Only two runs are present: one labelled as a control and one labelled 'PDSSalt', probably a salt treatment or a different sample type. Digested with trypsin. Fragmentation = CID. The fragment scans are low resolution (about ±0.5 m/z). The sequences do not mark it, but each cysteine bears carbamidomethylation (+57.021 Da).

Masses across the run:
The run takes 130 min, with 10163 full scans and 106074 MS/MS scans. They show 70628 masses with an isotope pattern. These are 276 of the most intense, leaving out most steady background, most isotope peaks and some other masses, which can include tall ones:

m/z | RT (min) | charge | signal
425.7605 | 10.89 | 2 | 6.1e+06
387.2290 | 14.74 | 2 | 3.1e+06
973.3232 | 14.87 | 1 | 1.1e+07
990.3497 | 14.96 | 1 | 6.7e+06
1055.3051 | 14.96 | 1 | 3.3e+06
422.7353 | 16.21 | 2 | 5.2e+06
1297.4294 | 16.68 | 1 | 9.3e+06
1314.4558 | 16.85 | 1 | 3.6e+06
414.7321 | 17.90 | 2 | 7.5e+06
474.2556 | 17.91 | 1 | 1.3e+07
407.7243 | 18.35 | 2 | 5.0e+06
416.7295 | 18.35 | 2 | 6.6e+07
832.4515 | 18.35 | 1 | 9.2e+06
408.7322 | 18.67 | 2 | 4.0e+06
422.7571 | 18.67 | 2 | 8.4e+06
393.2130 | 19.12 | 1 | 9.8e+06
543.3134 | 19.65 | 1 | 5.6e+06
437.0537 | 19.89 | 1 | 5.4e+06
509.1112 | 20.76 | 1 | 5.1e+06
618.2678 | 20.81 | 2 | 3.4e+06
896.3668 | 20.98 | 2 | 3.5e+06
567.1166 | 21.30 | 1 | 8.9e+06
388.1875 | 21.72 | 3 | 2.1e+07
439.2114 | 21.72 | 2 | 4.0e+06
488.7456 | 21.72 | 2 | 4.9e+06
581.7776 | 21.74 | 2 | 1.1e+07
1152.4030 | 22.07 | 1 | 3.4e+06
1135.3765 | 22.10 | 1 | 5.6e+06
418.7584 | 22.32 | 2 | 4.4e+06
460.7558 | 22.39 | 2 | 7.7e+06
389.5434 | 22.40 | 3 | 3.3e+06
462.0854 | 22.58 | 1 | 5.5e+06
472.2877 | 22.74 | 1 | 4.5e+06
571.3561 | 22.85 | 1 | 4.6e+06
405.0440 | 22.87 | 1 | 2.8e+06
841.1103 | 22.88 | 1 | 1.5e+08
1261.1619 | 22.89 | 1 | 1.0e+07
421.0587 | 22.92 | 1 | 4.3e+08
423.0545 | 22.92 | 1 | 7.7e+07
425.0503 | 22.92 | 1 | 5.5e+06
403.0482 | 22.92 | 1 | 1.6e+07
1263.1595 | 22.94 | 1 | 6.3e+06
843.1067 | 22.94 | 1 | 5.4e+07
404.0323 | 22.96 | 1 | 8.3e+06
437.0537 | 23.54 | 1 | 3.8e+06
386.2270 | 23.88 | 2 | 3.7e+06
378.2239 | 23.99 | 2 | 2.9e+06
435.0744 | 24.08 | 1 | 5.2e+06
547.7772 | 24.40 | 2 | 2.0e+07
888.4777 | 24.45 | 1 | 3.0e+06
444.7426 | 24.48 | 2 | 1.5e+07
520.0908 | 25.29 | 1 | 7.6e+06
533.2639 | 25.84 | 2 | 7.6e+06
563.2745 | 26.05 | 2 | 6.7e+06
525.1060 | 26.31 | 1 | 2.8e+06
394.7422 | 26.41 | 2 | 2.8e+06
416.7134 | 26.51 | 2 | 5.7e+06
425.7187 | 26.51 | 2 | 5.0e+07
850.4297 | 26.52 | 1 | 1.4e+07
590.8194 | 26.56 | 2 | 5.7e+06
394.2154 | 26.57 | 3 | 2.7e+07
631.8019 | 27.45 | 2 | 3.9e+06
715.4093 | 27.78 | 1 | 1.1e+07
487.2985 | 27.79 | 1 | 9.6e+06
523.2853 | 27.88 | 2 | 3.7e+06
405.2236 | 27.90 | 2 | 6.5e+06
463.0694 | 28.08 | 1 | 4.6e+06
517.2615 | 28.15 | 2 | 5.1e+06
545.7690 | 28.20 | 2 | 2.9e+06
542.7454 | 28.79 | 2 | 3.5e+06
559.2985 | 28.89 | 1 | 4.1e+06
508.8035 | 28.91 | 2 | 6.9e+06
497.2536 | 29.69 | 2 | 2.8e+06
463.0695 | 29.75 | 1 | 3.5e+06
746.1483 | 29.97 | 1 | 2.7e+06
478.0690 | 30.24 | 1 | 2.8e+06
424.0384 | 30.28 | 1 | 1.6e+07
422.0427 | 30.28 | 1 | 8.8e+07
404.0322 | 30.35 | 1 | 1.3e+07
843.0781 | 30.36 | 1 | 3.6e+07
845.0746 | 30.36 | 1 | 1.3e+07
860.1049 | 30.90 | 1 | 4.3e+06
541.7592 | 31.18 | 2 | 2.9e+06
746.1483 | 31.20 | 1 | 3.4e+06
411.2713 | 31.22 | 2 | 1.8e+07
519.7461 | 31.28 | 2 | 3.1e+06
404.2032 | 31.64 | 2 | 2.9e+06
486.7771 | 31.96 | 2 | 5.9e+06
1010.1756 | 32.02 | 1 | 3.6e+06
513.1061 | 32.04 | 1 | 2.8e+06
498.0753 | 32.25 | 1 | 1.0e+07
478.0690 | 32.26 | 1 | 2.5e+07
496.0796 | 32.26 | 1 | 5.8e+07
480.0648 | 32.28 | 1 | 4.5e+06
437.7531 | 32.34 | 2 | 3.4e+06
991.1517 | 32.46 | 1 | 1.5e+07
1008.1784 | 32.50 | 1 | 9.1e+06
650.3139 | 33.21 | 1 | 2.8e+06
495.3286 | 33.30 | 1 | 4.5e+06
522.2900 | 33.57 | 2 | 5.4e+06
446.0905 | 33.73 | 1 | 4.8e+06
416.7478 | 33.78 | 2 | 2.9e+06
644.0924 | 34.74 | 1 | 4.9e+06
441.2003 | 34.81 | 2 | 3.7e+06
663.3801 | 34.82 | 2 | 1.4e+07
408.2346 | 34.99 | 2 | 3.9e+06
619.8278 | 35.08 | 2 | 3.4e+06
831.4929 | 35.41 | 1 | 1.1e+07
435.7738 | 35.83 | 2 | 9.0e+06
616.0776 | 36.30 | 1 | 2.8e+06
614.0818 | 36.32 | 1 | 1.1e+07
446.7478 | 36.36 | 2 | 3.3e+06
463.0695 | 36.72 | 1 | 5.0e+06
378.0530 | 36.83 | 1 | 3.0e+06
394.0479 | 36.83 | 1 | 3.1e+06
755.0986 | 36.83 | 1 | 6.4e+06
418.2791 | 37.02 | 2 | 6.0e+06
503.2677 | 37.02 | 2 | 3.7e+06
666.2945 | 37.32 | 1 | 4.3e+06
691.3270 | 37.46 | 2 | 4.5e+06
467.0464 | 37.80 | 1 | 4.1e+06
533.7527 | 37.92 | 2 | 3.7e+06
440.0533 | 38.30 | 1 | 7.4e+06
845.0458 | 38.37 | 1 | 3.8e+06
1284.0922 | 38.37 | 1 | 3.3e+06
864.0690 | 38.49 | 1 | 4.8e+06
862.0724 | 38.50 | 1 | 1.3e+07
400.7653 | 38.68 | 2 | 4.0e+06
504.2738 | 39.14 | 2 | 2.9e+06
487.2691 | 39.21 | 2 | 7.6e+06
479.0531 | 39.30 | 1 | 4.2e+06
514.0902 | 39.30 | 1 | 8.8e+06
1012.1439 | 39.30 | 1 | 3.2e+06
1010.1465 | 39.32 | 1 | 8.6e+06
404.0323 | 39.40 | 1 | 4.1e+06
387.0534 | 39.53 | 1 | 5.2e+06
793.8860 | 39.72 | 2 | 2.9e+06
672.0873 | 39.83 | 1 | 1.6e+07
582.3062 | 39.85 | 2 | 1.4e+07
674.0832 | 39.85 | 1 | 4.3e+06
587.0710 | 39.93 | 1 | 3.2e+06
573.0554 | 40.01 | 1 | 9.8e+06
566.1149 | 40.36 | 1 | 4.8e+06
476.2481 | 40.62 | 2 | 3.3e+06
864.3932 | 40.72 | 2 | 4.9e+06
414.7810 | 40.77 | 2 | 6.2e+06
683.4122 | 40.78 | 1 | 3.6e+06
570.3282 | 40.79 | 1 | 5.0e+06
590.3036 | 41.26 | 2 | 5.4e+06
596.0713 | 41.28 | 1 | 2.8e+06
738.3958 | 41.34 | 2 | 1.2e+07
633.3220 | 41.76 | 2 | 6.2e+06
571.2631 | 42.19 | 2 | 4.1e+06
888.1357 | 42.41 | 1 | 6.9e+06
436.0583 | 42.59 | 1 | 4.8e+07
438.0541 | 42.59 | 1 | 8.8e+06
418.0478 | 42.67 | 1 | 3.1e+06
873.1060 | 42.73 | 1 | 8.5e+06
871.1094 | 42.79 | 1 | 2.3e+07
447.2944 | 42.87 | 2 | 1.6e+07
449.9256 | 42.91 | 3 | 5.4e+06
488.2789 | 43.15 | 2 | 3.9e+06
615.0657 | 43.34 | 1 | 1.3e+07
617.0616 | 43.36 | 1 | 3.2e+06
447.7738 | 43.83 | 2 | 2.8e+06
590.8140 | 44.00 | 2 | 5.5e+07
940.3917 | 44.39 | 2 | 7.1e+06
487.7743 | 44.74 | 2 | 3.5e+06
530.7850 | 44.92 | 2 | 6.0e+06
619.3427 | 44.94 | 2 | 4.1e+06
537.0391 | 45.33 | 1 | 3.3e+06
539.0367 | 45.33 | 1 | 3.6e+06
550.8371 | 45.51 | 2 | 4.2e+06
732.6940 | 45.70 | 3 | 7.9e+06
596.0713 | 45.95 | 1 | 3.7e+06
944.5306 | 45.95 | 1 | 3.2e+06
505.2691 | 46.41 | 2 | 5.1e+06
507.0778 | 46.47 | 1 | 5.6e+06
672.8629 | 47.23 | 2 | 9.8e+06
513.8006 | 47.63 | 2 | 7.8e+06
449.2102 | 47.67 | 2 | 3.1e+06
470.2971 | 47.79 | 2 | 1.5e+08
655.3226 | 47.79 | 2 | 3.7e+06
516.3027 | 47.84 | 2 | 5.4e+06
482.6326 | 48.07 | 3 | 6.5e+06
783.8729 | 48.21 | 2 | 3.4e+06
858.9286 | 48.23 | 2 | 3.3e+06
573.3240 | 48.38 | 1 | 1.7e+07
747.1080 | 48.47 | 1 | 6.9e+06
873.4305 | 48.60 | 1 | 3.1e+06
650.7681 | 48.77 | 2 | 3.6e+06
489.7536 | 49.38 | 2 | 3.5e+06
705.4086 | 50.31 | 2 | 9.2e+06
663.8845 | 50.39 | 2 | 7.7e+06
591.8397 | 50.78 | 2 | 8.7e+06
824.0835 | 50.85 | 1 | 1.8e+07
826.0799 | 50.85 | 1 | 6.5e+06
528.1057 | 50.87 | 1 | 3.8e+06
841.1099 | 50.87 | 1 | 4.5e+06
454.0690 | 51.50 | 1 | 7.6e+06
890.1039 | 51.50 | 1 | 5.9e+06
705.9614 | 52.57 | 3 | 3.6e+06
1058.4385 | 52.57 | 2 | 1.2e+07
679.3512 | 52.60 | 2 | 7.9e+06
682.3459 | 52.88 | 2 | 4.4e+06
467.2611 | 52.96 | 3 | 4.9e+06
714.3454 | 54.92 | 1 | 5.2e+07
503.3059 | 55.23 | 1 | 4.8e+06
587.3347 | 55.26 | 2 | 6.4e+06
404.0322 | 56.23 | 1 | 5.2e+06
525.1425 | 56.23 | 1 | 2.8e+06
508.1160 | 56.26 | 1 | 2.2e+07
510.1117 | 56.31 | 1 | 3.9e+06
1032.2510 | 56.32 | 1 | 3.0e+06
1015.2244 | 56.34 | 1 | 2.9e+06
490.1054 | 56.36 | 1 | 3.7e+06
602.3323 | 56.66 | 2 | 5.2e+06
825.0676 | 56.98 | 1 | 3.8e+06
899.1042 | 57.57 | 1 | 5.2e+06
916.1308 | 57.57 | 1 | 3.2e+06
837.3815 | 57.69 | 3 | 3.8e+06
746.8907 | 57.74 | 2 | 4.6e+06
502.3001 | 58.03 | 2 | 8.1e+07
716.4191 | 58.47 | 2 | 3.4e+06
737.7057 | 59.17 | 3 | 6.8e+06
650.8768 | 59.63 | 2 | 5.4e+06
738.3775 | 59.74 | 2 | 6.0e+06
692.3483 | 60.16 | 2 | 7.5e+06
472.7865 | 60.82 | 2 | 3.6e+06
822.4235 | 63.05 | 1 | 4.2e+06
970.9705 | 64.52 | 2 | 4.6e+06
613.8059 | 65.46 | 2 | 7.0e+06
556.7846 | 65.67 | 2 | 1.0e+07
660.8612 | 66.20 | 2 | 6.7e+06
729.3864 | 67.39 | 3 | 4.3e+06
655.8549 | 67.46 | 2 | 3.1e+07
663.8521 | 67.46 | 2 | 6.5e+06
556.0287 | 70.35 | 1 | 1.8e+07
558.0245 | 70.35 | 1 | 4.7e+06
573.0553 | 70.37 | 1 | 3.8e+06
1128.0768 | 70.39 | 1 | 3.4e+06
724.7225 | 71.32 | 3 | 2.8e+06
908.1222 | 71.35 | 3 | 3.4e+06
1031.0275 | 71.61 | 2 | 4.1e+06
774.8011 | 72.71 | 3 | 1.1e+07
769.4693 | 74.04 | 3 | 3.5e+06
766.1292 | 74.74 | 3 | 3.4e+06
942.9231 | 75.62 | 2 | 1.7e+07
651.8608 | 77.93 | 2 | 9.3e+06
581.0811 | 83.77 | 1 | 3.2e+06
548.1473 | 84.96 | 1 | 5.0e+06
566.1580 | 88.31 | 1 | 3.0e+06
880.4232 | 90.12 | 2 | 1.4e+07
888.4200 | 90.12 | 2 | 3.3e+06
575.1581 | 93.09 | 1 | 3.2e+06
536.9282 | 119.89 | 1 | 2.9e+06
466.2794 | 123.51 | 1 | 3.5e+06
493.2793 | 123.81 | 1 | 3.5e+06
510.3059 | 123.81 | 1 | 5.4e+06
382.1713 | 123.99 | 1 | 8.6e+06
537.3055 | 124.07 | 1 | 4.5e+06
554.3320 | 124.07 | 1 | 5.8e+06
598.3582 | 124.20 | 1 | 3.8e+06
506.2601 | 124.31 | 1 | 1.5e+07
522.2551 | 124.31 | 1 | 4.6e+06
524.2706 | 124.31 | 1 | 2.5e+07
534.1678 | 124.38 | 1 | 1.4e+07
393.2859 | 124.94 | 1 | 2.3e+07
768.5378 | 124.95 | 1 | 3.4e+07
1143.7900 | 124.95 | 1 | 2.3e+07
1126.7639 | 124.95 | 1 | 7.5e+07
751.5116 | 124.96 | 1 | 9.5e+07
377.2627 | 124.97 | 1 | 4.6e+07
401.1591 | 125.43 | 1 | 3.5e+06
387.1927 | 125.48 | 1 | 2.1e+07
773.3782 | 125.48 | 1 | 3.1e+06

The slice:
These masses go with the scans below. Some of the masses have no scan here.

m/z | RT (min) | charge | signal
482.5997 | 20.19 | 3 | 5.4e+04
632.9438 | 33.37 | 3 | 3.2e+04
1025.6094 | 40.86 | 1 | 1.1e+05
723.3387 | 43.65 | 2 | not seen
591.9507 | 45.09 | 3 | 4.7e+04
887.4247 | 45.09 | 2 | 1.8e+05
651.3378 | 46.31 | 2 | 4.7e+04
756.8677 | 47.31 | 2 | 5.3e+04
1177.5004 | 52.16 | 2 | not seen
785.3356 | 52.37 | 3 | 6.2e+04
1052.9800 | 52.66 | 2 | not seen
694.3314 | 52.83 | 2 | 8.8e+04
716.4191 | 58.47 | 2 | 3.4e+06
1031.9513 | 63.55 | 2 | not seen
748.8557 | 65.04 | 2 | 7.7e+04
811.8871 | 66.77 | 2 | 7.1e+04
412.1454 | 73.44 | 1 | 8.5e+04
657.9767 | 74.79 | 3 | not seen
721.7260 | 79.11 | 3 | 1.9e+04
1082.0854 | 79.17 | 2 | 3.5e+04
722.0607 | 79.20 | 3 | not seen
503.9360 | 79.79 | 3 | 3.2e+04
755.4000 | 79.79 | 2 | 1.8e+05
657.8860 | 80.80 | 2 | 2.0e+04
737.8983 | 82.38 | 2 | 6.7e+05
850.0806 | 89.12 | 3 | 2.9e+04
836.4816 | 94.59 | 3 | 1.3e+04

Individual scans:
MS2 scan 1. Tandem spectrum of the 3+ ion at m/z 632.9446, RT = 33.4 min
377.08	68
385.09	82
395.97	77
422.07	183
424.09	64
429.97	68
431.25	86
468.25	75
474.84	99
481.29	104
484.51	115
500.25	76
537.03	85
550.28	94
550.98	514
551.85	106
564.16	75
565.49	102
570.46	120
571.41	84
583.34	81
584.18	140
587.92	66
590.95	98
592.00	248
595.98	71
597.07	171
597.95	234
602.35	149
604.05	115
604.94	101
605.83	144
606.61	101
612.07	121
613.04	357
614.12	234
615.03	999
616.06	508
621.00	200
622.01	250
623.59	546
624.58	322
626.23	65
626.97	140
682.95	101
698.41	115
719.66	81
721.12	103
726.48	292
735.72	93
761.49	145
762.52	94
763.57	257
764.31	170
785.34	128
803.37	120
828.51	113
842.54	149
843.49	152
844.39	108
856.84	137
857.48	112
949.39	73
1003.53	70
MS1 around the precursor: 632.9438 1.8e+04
Match: SPGEYTQGEYSPSHAMR
Reliability: 90%
Matched peaks:
  377.08 y3
  698.41 y6
  785.34 y7
  474.84 y8^2
  828.51 y14^2
  856.84 y15^2
  949.39 b9

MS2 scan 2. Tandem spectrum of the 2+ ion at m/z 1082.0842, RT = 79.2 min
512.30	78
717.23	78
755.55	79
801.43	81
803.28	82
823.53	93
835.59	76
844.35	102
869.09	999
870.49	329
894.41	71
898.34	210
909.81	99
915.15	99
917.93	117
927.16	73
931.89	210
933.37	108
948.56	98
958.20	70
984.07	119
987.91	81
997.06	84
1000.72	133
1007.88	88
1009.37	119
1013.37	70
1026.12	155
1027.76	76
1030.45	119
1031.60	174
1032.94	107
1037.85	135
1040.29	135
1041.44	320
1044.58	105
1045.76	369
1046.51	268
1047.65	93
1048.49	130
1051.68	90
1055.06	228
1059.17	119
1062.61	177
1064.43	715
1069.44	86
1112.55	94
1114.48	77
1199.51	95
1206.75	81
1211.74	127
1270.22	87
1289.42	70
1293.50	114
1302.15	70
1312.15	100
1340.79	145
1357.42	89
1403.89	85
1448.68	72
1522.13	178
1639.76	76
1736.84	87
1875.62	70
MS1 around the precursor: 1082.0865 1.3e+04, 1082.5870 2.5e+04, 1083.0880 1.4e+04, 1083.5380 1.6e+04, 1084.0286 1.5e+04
Match: AIIEPGNQEVEIDLGPISLR
Reliability: 99%
Matched peaks:
  755.55 y7
  870.49 y8
  1112.55 y10
  1211.74 y11
  1340.79 y12
  1639.76 y15
  1736.84 y16
  869.09 y16^2
  823.53 b8
  1051.68 b10
  1293.50 b12

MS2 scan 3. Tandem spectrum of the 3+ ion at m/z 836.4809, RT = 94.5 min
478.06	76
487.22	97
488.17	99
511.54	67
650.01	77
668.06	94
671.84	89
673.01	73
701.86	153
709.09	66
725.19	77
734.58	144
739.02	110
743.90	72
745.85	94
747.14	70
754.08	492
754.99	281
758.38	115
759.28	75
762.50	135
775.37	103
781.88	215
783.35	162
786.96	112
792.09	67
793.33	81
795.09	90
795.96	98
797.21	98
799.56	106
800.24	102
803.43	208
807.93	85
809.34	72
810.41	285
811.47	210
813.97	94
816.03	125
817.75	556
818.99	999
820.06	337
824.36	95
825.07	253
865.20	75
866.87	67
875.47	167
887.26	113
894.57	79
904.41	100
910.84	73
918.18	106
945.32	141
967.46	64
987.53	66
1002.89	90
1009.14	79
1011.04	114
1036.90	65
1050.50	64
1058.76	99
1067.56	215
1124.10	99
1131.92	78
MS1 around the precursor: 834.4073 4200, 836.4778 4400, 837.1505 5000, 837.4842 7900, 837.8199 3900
Match: QKPLLIVAEDLESEALGTLILNK
Reliability: 45%
Competing matches: QKPLLIVAEDLESEALGTLIINK 45%
Matched peaks for the leading candidate:
  487.22 y4
  783.35 b14^2
  818.99 b15^2
  875.47 b16^2
  1011.04 b19^2
  1067.56 b20^2
  1124.10 b21^2
  1058.76 b20-H2O^2
  758.38 y7 or y14^2

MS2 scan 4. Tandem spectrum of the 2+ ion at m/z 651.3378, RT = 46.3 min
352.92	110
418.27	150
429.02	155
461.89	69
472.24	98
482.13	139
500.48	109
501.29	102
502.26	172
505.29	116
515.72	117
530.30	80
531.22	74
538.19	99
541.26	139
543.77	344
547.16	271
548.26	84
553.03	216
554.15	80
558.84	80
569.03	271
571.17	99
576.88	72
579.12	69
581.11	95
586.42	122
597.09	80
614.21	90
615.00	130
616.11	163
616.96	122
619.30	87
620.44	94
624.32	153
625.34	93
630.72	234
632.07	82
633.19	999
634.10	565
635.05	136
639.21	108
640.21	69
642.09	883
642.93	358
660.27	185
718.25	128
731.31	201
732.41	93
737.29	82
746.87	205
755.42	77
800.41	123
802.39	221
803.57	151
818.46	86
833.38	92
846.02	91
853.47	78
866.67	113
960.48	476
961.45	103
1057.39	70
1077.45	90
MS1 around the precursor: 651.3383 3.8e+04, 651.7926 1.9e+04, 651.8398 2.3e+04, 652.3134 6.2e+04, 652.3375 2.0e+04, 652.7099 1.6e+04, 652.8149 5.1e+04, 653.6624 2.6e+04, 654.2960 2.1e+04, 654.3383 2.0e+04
Match: ELVSAAALENER
Reliability: 99%
Matched peaks:
  418.27 y3
  547.16 y4
  660.27 y5
  731.31 y6
  802.39 y7
  960.48 y9
  429.02 b4
  571.17 b6
  755.42 b8
  482.13 b5-H2O
  624.32 b7-H2O
  737.29 b8-H2O
  472.24 a5
  548.26 y4 M+1
  732.41 y6 M+1
  961.45 y9 M+1

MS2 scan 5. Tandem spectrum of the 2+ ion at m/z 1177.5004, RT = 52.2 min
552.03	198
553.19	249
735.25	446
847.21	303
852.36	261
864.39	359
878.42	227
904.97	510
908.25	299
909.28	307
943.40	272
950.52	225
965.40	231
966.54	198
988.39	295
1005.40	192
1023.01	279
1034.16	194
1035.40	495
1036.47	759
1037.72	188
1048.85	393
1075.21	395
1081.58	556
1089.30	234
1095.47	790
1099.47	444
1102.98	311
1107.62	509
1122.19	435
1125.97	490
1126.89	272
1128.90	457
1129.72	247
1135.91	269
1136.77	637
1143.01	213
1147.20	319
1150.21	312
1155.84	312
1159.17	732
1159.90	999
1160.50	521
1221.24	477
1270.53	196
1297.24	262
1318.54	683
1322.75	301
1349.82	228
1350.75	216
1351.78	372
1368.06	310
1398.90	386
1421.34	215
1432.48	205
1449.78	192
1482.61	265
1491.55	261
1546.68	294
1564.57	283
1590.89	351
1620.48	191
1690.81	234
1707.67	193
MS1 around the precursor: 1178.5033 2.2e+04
Match: AEANSDAMDVENAATEAETGTEK
Reliability: 90%
Matched peaks:
  735.25 y7
  864.39 y8
  965.40 y9
  1036.47 y10
  1107.62 y11
  1449.78 y14
  1564.57 y15
  1318.54 b13
  1690.81 b17
  1546.68 y15-H2O

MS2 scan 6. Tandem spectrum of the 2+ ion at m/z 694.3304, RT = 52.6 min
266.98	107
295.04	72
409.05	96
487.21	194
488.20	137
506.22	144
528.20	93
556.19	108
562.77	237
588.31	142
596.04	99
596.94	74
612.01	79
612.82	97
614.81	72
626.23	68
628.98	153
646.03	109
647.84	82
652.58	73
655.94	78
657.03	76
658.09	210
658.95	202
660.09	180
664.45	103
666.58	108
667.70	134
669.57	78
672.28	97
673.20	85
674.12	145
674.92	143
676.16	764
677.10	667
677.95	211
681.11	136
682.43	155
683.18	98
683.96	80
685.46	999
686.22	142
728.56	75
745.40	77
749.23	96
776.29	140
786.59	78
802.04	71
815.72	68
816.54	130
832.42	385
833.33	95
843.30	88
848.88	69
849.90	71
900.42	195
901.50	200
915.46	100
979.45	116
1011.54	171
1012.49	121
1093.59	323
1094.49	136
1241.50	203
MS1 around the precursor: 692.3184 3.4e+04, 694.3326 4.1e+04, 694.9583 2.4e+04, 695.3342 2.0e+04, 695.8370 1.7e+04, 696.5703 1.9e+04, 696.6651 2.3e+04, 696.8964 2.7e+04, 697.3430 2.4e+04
Match: MYNFSQEELVK
Reliability: 99%
Matched peaks:
  745.40 y6
  832.42 y7
  979.45 y8
  1093.59 y9
  628.98 y10^2
  295.04 b2
  409.05 b3
  556.19 b4
  900.42 b7
  1241.50 b10
  728.56 y6-NH3
  626.23 b5-NH3
  266.98 a2
  528.20 a4
  685.46 parent-H2O^2
  833.33 y7 M+1
  1094.49 y9 M+1

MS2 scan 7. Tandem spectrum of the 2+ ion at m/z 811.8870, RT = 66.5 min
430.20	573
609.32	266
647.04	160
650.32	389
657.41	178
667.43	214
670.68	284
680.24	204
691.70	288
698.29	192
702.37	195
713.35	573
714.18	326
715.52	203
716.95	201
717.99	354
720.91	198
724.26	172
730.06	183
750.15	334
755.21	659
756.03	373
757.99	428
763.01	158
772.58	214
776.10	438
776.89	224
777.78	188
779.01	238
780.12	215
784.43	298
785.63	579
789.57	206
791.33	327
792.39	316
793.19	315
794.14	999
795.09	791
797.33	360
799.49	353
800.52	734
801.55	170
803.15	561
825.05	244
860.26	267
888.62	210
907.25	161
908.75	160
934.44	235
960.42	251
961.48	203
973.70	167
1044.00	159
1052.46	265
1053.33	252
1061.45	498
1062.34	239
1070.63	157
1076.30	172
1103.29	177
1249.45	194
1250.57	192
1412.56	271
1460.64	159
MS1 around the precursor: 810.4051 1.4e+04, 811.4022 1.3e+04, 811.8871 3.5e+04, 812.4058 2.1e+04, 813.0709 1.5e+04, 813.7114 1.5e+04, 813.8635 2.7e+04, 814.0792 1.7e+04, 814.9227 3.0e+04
Match: LPYGMTYFGYPTGR
Reliability: 99%
Matched peaks:
  430.20 y4
  650.32 y6
  797.33 y7
  960.42 y8
  1061.45 y9
  1249.45 y11
  1412.56 y12
  755.21 y13^2
  803.15 parent-H2O^2
  1062.34 y9 M+1
  1250.57 y11 M+1

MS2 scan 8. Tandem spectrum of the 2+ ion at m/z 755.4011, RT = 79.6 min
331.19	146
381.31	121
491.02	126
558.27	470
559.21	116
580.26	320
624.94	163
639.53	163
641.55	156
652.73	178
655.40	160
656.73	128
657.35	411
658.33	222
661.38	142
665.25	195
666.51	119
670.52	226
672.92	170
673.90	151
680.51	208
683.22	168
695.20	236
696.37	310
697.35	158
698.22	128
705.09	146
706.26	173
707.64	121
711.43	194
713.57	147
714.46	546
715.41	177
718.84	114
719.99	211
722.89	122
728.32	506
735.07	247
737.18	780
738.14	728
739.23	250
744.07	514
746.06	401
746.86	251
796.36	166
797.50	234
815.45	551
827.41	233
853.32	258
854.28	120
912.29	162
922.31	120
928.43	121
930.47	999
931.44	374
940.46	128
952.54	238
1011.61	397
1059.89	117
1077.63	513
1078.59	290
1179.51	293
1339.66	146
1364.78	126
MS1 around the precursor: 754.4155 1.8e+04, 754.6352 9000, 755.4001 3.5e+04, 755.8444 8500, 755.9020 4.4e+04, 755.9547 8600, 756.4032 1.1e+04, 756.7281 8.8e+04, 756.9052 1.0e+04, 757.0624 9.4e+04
Match: VADFFDSAVNLALK
Reliability: 99%
Matched peaks:
  331.19 y3
  558.27 y5
  657.35 y6
  728.32 y7
  815.45 y8
  930.47 y9
  1077.63 y10
  1339.66 y12
  670.52 y12^2
  580.26 b5
  695.20 b6
  853.32 b8
  952.54 b9
  1179.51 b11
  711.43 y7-NH3
  746.06 parent-H2O^2
  559.21 y5 M+1
  658.33 y6 M+1
  854.28 b8 M+1
  931.44 y9 M+1
  1078.59 y10 M+1

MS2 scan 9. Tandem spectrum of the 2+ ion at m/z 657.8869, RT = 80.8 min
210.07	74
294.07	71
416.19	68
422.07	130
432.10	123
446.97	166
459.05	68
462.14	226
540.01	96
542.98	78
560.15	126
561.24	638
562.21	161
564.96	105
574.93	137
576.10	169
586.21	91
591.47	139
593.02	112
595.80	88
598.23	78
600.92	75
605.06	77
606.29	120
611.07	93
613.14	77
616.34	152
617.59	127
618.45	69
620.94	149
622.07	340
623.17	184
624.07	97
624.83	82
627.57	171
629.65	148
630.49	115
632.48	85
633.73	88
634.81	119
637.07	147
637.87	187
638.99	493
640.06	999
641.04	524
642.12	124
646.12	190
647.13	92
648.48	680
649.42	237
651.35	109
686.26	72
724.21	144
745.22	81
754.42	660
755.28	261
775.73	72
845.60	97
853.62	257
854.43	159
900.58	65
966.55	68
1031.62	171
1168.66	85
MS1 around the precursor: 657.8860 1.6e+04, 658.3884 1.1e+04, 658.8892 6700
Match: LVAPPLYVLTTQ
Reliability: 99%
Matched peaks:
  462.14 y4
  561.24 y5
  724.21 y6
  1031.62 y9
  591.47 b6
  754.42 b7
  853.62 b8
  966.55 b9
  1168.66 b11
  648.48 parent-H2O^2
  562.21 y5 M+1
  755.28 b7 M+1
  854.43 b8 M+1

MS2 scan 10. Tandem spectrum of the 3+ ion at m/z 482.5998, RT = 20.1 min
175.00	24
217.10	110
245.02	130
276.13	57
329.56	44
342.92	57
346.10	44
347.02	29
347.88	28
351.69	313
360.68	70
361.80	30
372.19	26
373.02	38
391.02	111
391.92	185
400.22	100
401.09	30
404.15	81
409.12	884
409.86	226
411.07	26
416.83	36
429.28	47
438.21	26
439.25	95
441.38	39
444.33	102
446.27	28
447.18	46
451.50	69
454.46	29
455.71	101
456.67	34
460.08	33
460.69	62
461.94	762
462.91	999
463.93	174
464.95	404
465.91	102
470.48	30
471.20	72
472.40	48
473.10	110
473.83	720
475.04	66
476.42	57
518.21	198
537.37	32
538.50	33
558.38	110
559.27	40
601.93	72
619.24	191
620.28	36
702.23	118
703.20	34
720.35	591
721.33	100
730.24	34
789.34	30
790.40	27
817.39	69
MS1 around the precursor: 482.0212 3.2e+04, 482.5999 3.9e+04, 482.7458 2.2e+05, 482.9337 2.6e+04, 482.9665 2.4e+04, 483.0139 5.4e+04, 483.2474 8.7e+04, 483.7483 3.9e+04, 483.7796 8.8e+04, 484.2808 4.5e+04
Match: DKEVTESVSVKPK
Reliability: 65%
Matched peaks:
  372.19 y3
  471.20 y4
  558.38 y5
  537.37 y10^2
  702.23 b6
  351.69 b6^2
  789.34 b7
  559.27 y5 M+1
  703.20 b6 M+1

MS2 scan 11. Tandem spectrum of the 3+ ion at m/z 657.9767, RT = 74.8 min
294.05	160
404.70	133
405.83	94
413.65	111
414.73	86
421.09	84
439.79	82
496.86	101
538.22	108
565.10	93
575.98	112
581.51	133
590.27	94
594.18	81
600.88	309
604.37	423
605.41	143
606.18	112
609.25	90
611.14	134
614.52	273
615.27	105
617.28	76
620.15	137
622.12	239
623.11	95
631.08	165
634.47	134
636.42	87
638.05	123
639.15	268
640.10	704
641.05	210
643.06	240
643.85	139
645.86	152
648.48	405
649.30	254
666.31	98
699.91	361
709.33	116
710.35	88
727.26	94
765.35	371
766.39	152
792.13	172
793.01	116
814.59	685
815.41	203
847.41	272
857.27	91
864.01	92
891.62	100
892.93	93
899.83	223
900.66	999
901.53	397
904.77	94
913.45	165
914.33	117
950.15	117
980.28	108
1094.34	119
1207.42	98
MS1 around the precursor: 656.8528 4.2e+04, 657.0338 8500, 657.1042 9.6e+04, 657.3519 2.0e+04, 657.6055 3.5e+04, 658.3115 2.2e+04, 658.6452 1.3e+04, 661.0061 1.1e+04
Match: DYGEESEGLNIVQEYVK
Reliability: 99%
Matched peaks:
  538.22 y4
  666.31 y5
  765.35 y6
  439.79 y7^2
  496.86 y8^2
  847.41 y15^2
  594.18 b5
  980.28 b9
  1094.34 b10
  1207.42 b11
  604.37 b11^2
  864.01 b15^2
  913.45 b16^2
  766.39 y6 M+1

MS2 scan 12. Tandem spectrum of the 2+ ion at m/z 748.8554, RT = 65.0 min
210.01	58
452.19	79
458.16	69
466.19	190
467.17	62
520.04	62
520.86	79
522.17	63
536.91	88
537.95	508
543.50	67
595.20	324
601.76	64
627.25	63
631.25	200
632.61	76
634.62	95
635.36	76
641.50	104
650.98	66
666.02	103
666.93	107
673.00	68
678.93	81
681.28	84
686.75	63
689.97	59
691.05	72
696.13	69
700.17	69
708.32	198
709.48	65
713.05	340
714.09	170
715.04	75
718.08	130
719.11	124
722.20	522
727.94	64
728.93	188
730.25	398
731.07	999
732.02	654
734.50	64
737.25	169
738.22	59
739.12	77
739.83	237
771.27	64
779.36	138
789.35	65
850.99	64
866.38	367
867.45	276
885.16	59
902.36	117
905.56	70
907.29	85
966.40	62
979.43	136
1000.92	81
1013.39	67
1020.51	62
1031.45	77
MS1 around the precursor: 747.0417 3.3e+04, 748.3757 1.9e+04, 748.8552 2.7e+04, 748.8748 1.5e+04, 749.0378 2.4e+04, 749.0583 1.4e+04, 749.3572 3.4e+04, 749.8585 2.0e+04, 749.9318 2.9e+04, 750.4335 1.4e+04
Match: LDECLSAIESFGR
Reliability: 99%
Matched peaks:
  466.19 y4
  595.20 y5
  708.32 y6
  779.36 y7
  866.38 y8
  979.43 y9
  631.25 b5
  789.35 b7
  902.36 b8
  1031.45 b9
  700.17 b6-H2O
  771.27 b7-H2O
  1013.39 b9-H2O
  739.83 parent-H2O^2
  467.17 y4 M+1
  709.48 y6 M+1

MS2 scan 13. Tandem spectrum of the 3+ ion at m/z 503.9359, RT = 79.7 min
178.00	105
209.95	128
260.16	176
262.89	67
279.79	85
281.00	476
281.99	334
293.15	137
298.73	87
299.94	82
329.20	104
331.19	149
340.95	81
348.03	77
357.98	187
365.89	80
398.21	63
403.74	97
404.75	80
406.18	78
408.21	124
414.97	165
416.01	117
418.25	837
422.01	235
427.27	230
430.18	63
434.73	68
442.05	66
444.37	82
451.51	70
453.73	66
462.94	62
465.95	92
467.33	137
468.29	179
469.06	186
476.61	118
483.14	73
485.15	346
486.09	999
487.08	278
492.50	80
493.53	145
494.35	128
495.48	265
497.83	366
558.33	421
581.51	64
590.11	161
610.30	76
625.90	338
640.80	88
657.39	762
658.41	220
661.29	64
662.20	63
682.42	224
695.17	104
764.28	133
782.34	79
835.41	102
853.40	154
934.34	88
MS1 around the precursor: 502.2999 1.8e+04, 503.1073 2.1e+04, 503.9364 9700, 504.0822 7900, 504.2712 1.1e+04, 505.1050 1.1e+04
Same neutral mass as scan 8, at another charge and at about the same time. The peaks in common include scan 8's b6, b8, y3, y5 and y6.
Match: VADFFDSAVNLALK
Reliability: 99%
Matched peaks:
  260.16 y2
  331.19 y3
  444.37 y4
  558.33 y5
  279.79 y5^2
  657.39 y6
  329.20 y6^2
  408.21 y8^2
  465.95 y9^2
  695.17 b6
  782.34 b7
  853.40 b8
  476.61 b9^2
  625.90 b12^2
  682.42 b13^2
  661.29 y12-H2O^2
  764.28 b7-H2O
  418.25 b8-H2O^2
  427.27 b8^2 or y4-NH3
  497.83 parent-H2O^3
  658.41 y6 M+1

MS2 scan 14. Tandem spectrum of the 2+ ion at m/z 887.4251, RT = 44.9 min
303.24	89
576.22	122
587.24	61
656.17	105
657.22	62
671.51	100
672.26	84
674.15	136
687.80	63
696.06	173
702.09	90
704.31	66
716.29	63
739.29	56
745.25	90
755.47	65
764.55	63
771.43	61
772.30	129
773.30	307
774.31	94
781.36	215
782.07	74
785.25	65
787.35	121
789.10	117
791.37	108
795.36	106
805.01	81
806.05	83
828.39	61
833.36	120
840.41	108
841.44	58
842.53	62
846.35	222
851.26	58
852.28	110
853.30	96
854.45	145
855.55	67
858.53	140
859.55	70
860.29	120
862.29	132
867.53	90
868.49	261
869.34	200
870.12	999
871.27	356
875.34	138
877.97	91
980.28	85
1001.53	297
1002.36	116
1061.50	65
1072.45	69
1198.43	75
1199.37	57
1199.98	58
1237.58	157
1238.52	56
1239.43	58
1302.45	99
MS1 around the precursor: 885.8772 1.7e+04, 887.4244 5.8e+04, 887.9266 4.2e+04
Match: IVCVDDALPSQGSEQR
Reliability: 99%
Matched peaks:
  303.24 y2
  576.22 y5
  704.31 y6
  791.37 y7
  1001.53 y9
  1072.45 y10
  1302.45 y12
  781.36 y14^2
  587.24 b5
  773.30 b7
  1198.43 b11
  755.47 b7-H2O
  868.49 b8-H2O
  1237.58 b12-H2O
  745.25 a7
  774.31 b7 M+1
  1002.36 y9 M+1
  1199.37 b11 M+1

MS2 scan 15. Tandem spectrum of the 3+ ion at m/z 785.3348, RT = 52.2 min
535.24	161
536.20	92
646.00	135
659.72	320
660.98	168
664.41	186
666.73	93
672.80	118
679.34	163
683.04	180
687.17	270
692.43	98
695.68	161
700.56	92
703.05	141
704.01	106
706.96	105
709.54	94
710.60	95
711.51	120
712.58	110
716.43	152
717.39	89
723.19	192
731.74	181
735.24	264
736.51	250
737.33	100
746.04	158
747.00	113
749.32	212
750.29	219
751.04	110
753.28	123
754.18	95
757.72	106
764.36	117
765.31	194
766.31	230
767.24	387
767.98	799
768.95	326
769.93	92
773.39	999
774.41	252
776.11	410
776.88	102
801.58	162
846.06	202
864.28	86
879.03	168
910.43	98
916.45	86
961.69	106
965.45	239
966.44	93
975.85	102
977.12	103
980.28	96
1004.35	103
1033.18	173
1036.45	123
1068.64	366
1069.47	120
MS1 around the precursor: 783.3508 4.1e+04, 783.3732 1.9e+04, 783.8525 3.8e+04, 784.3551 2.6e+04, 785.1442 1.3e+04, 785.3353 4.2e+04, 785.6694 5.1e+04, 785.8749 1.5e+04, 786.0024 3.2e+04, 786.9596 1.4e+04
Same neutral mass as scan 5, in a different charge state and at about the same time. Shared peaks include scan 5's y8, y9 and y10.
Match: AEANSDAMDVENAATEAETGTEK
Reliability: 90%
Matched peaks:
  535.24 y5
  664.41 y6
  864.28 y8
  965.45 y9
  1036.45 y10
  1004.35 b10
  659.72 b13^2
  746.04 b15^2
  846.06 b17^2
  910.43 b18^2
  773.39 b8-NH3
  774.41 b8-NH3 M+1
  966.44 y9 M+1

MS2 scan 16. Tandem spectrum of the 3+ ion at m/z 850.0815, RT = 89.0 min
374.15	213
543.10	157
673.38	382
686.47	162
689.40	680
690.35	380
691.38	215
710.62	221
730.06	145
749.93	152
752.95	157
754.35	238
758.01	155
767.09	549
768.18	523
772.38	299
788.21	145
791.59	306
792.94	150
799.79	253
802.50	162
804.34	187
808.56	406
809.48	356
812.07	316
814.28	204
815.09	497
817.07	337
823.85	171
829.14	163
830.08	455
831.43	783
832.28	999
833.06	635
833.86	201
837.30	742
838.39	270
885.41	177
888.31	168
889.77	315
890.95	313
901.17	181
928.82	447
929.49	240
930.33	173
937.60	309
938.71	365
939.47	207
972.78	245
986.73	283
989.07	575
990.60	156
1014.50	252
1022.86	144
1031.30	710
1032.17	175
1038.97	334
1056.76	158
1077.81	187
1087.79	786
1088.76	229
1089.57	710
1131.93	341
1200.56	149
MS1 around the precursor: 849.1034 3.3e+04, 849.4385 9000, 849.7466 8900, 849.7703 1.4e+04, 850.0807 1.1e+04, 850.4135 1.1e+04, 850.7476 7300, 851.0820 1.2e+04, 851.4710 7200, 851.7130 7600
Match: EAINSCTEALSIDEELVDALAQR isolated at M+1
Reliability: 90%
Matched peaks:
  374.15 y3
  673.38 y6
  772.38 y7
  885.41 y8
  1014.50 y9
  686.47 y12^2
  730.06 y13^2
  1089.57 b10
  832.28 b15^2
  1031.30 b19^2
  1087.79 b20^2
  754.35 y7-H2O
  888.31 b16^2 or b8-NH3

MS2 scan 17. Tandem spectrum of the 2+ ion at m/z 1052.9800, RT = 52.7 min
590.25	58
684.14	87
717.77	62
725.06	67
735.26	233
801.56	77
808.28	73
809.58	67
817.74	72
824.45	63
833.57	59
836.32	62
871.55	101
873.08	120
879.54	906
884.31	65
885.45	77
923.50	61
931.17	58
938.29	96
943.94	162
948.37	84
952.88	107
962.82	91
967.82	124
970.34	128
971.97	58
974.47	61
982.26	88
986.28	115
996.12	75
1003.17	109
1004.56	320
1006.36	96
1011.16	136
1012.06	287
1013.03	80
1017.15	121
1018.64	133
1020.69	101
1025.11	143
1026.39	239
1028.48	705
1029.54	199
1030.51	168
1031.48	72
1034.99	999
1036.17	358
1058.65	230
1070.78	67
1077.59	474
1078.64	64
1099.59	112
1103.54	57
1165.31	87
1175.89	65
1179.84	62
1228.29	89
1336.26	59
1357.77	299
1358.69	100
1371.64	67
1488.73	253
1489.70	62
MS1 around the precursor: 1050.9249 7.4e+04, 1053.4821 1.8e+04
Match: FAEPGDPEYAPPVPTCETK
Reliability: 90%
Matched peaks:
  735.26 y6
  1028.48 y9
  1099.59 y10
  1488.73 y13
  879.54 y16^2
  943.94 y17^2
  1006.36 b9
  1077.59 b10
  1029.54 y9 M+1
  1078.64 b10 M+1
  1489.70 y13 M+1

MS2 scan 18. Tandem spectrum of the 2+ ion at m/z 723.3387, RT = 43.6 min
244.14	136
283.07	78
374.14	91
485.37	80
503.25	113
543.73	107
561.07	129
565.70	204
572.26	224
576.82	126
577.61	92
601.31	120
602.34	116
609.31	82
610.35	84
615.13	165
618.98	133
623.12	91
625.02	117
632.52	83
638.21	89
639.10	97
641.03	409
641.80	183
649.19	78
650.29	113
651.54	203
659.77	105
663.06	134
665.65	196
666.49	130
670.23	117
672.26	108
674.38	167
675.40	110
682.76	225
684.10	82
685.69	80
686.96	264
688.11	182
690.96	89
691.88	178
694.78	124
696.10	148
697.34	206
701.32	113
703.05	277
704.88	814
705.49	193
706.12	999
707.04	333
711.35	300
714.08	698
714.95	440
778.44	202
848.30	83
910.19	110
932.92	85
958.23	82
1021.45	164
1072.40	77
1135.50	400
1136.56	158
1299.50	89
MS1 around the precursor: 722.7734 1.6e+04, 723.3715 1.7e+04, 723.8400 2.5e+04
Match: YFNNEQFEVQK
Reliability: 99%
Matched peaks:
  374.14 y3
  503.25 y4
  650.29 y5
  778.44 y6
  1021.45 y8
  1135.50 y9
  1072.40 b8
  1299.50 b10
  283.07 a2
  714.08 parent-H2O^2
  1136.56 y9 M+1

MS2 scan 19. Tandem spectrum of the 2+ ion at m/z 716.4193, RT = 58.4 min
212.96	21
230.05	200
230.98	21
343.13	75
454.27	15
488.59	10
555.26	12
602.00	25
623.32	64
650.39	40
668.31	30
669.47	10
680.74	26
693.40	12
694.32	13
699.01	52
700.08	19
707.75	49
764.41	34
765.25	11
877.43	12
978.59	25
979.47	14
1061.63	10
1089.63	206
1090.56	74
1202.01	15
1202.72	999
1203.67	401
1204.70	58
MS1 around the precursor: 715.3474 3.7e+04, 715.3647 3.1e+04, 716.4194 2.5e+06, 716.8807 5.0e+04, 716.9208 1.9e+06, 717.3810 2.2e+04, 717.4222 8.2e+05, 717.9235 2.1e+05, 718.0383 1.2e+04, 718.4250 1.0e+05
Match: LLAGVTIAHGGVIPN
Reliability: 50%
Competing matches: LLAGVTIAHGGVLPN 50%
Matched peaks for the leading candidate:
  230.05 y2
  343.13 y3
  764.41 y8
  978.59 y10
  454.27 b5
  668.31 b7
  1089.63 b12
  1202.72 b13
  602.00 b13^2
  212.96 y2-NH3
  650.39 b7-H2O
  669.47 b7 M+1
  765.25 y8 M+1
  979.47 y10 M+1
  1090.56 b12 M+1
  1203.67 b13 M+1

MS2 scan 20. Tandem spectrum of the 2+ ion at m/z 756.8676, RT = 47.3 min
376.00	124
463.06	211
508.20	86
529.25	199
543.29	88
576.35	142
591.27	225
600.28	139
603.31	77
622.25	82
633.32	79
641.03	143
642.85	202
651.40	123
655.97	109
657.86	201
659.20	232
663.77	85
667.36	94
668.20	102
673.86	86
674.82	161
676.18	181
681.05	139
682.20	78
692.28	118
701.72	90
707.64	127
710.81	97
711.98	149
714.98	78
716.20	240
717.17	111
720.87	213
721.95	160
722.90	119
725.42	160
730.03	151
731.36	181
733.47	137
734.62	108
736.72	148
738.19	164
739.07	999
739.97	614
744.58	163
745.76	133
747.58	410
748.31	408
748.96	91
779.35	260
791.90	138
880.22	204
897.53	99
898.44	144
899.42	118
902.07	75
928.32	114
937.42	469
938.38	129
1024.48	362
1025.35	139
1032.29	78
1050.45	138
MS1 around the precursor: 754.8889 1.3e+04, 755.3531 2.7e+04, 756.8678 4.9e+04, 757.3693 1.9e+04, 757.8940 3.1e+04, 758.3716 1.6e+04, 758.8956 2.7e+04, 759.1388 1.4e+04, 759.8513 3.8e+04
Match: LDFLSGTSTGASNSR
Reliability: 99%
Matched peaks:
  463.06 y4
  591.27 y6
  692.28 y7
  779.35 y8
  937.42 y10
  1024.48 y11
  642.85 y13^2
  576.35 b5
  633.32 b6
  1050.45 b11
  747.58 parent-H2O^2
  938.38 y10 M+1
  1025.35 y11 M+1

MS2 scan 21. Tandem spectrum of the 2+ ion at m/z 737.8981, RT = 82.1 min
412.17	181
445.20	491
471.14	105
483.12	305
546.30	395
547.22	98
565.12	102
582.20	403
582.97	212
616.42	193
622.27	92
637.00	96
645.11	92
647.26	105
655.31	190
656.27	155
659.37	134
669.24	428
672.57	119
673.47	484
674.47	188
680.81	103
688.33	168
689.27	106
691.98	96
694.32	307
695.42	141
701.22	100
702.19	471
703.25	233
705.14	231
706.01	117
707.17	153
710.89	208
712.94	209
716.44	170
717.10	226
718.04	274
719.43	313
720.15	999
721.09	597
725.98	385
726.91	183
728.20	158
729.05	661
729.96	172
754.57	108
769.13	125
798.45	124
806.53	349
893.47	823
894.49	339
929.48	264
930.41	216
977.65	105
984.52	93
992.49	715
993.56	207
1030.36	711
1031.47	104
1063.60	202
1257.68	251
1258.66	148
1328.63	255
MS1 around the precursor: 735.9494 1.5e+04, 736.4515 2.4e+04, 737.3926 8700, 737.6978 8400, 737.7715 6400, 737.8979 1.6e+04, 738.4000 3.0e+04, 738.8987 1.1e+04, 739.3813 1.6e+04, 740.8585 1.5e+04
Match: (ac)-SGGPAAVSFLTNIAK
Reliability: 99%
Matched peaks:
  445.20 y4
  546.30 y5
  659.37 y6
  806.53 y7
  893.47 y8
  992.49 y9
  1063.60 y10
  616.42 y12^2
  673.47 y14^2
  412.17 b5
  483.12 b6
  582.20 b7
  669.24 b8
  929.48 b10
  1030.36 b11
  1257.68 b13
  1328.63 b14
  729.05 parent-H2O^2
  547.22 y5 M+1
  894.49 y8 M+1
  993.56 y9 M+1
  1031.47 b11 M+1
  1258.66 b13 M+1

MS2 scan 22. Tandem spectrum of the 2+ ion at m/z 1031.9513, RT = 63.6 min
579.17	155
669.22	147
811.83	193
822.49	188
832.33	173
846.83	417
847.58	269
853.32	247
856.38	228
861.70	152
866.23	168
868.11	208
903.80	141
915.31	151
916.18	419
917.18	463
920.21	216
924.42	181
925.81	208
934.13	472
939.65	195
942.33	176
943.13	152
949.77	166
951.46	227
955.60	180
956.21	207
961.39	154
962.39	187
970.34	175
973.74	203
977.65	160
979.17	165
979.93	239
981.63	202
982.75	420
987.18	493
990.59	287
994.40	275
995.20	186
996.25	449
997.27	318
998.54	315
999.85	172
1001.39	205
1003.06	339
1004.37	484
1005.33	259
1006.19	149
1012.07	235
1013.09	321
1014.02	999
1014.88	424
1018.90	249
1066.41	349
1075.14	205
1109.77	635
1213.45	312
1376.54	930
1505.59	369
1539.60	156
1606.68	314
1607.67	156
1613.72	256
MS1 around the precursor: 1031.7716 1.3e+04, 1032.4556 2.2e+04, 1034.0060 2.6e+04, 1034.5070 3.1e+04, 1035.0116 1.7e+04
Match: SQAGLTEYFDEENEQFR
Reliability: 99%
Matched peaks:
  579.17 y4
  822.49 y6
  951.46 y7
  1066.41 y8
  1213.45 y9
  1376.54 y10
  1505.59 y11
  1606.68 y12
  924.42 y15^2
  1613.72 b14
  669.22 b7-H2O
  832.33 b8-H2O
  1607.67 y12 M+1

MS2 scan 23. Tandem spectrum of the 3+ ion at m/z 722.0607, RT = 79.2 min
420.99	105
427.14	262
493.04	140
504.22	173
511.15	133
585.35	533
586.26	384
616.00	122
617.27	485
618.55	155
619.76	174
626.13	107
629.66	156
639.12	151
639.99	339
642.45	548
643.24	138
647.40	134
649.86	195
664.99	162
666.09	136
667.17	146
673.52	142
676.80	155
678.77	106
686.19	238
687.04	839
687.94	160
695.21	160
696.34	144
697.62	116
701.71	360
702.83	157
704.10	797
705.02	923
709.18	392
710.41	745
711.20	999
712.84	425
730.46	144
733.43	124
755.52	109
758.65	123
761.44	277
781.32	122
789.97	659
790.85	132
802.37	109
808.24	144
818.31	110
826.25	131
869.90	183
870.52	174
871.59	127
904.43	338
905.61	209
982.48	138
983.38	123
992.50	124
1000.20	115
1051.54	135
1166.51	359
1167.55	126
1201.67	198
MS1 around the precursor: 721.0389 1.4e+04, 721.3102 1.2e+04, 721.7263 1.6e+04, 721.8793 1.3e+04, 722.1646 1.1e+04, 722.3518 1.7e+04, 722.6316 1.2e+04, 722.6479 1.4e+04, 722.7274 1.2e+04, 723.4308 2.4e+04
Match: AIIEPGNQEVEIDLGPISLR isolated at M+1
Reliability: 90%
Matched peaks:
  585.35 y5
  642.45 y6
  755.52 y7
  870.52 y8
  427.14 b4
  1051.54 b10
  647.40 b12^2
  705.02 b13^2
  761.44 b14^2
  789.97 b15^2

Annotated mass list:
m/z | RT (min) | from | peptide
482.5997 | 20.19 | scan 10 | DKEVTESVSVKPK (uncertain)
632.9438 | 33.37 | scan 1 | SPGEYTQGEYSPSHAMR
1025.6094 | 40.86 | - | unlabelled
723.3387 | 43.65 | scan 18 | YFNNEQFEVQK
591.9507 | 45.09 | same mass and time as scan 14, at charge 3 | IVCVDDALPSQGSEQR
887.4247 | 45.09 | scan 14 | IVCVDDALPSQGSEQR
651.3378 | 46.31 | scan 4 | ELVSAAALENER
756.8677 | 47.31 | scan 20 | LDFLSGTSTGASNSR
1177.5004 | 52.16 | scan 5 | AEANSDAMDVENAATEAETGTEK
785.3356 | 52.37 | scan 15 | AEANSDAMDVENAATEAETGTEK
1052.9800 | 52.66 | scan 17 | FAEPGDPEYAPPVPTCETK
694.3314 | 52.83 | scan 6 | MYNFSQEELVK
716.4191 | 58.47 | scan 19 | LLAGVTIAHGGVIPN (I or L uncertain)
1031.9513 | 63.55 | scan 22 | SQAGLTEYFDEENEQFR
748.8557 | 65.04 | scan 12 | LDECLSAIESFGR
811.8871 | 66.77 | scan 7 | LPYGMTYFGYPTGR
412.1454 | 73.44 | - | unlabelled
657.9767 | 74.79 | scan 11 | DYGEESEGLNIVQEYVK
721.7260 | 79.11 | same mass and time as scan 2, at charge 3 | AIIEPGNQEVEIDLGPISLR
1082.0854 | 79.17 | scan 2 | AIIEPGNQEVEIDLGPISLR
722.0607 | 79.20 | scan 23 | AIIEPGNQEVEIDLGPISLR isolated at M+1
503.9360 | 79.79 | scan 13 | VADFFDSAVNLALK
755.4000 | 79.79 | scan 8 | VADFFDSAVNLALK
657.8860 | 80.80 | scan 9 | LVAPPLYVLTTQ
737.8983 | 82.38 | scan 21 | (ac)-SGGPAAVSFLTNIAK
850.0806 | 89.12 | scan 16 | EAINSCTEALSIDEELVDALAQR isolated at M+1
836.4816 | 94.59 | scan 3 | QKPLLIVAEDLESEALGTLILNK (I or L uncertain)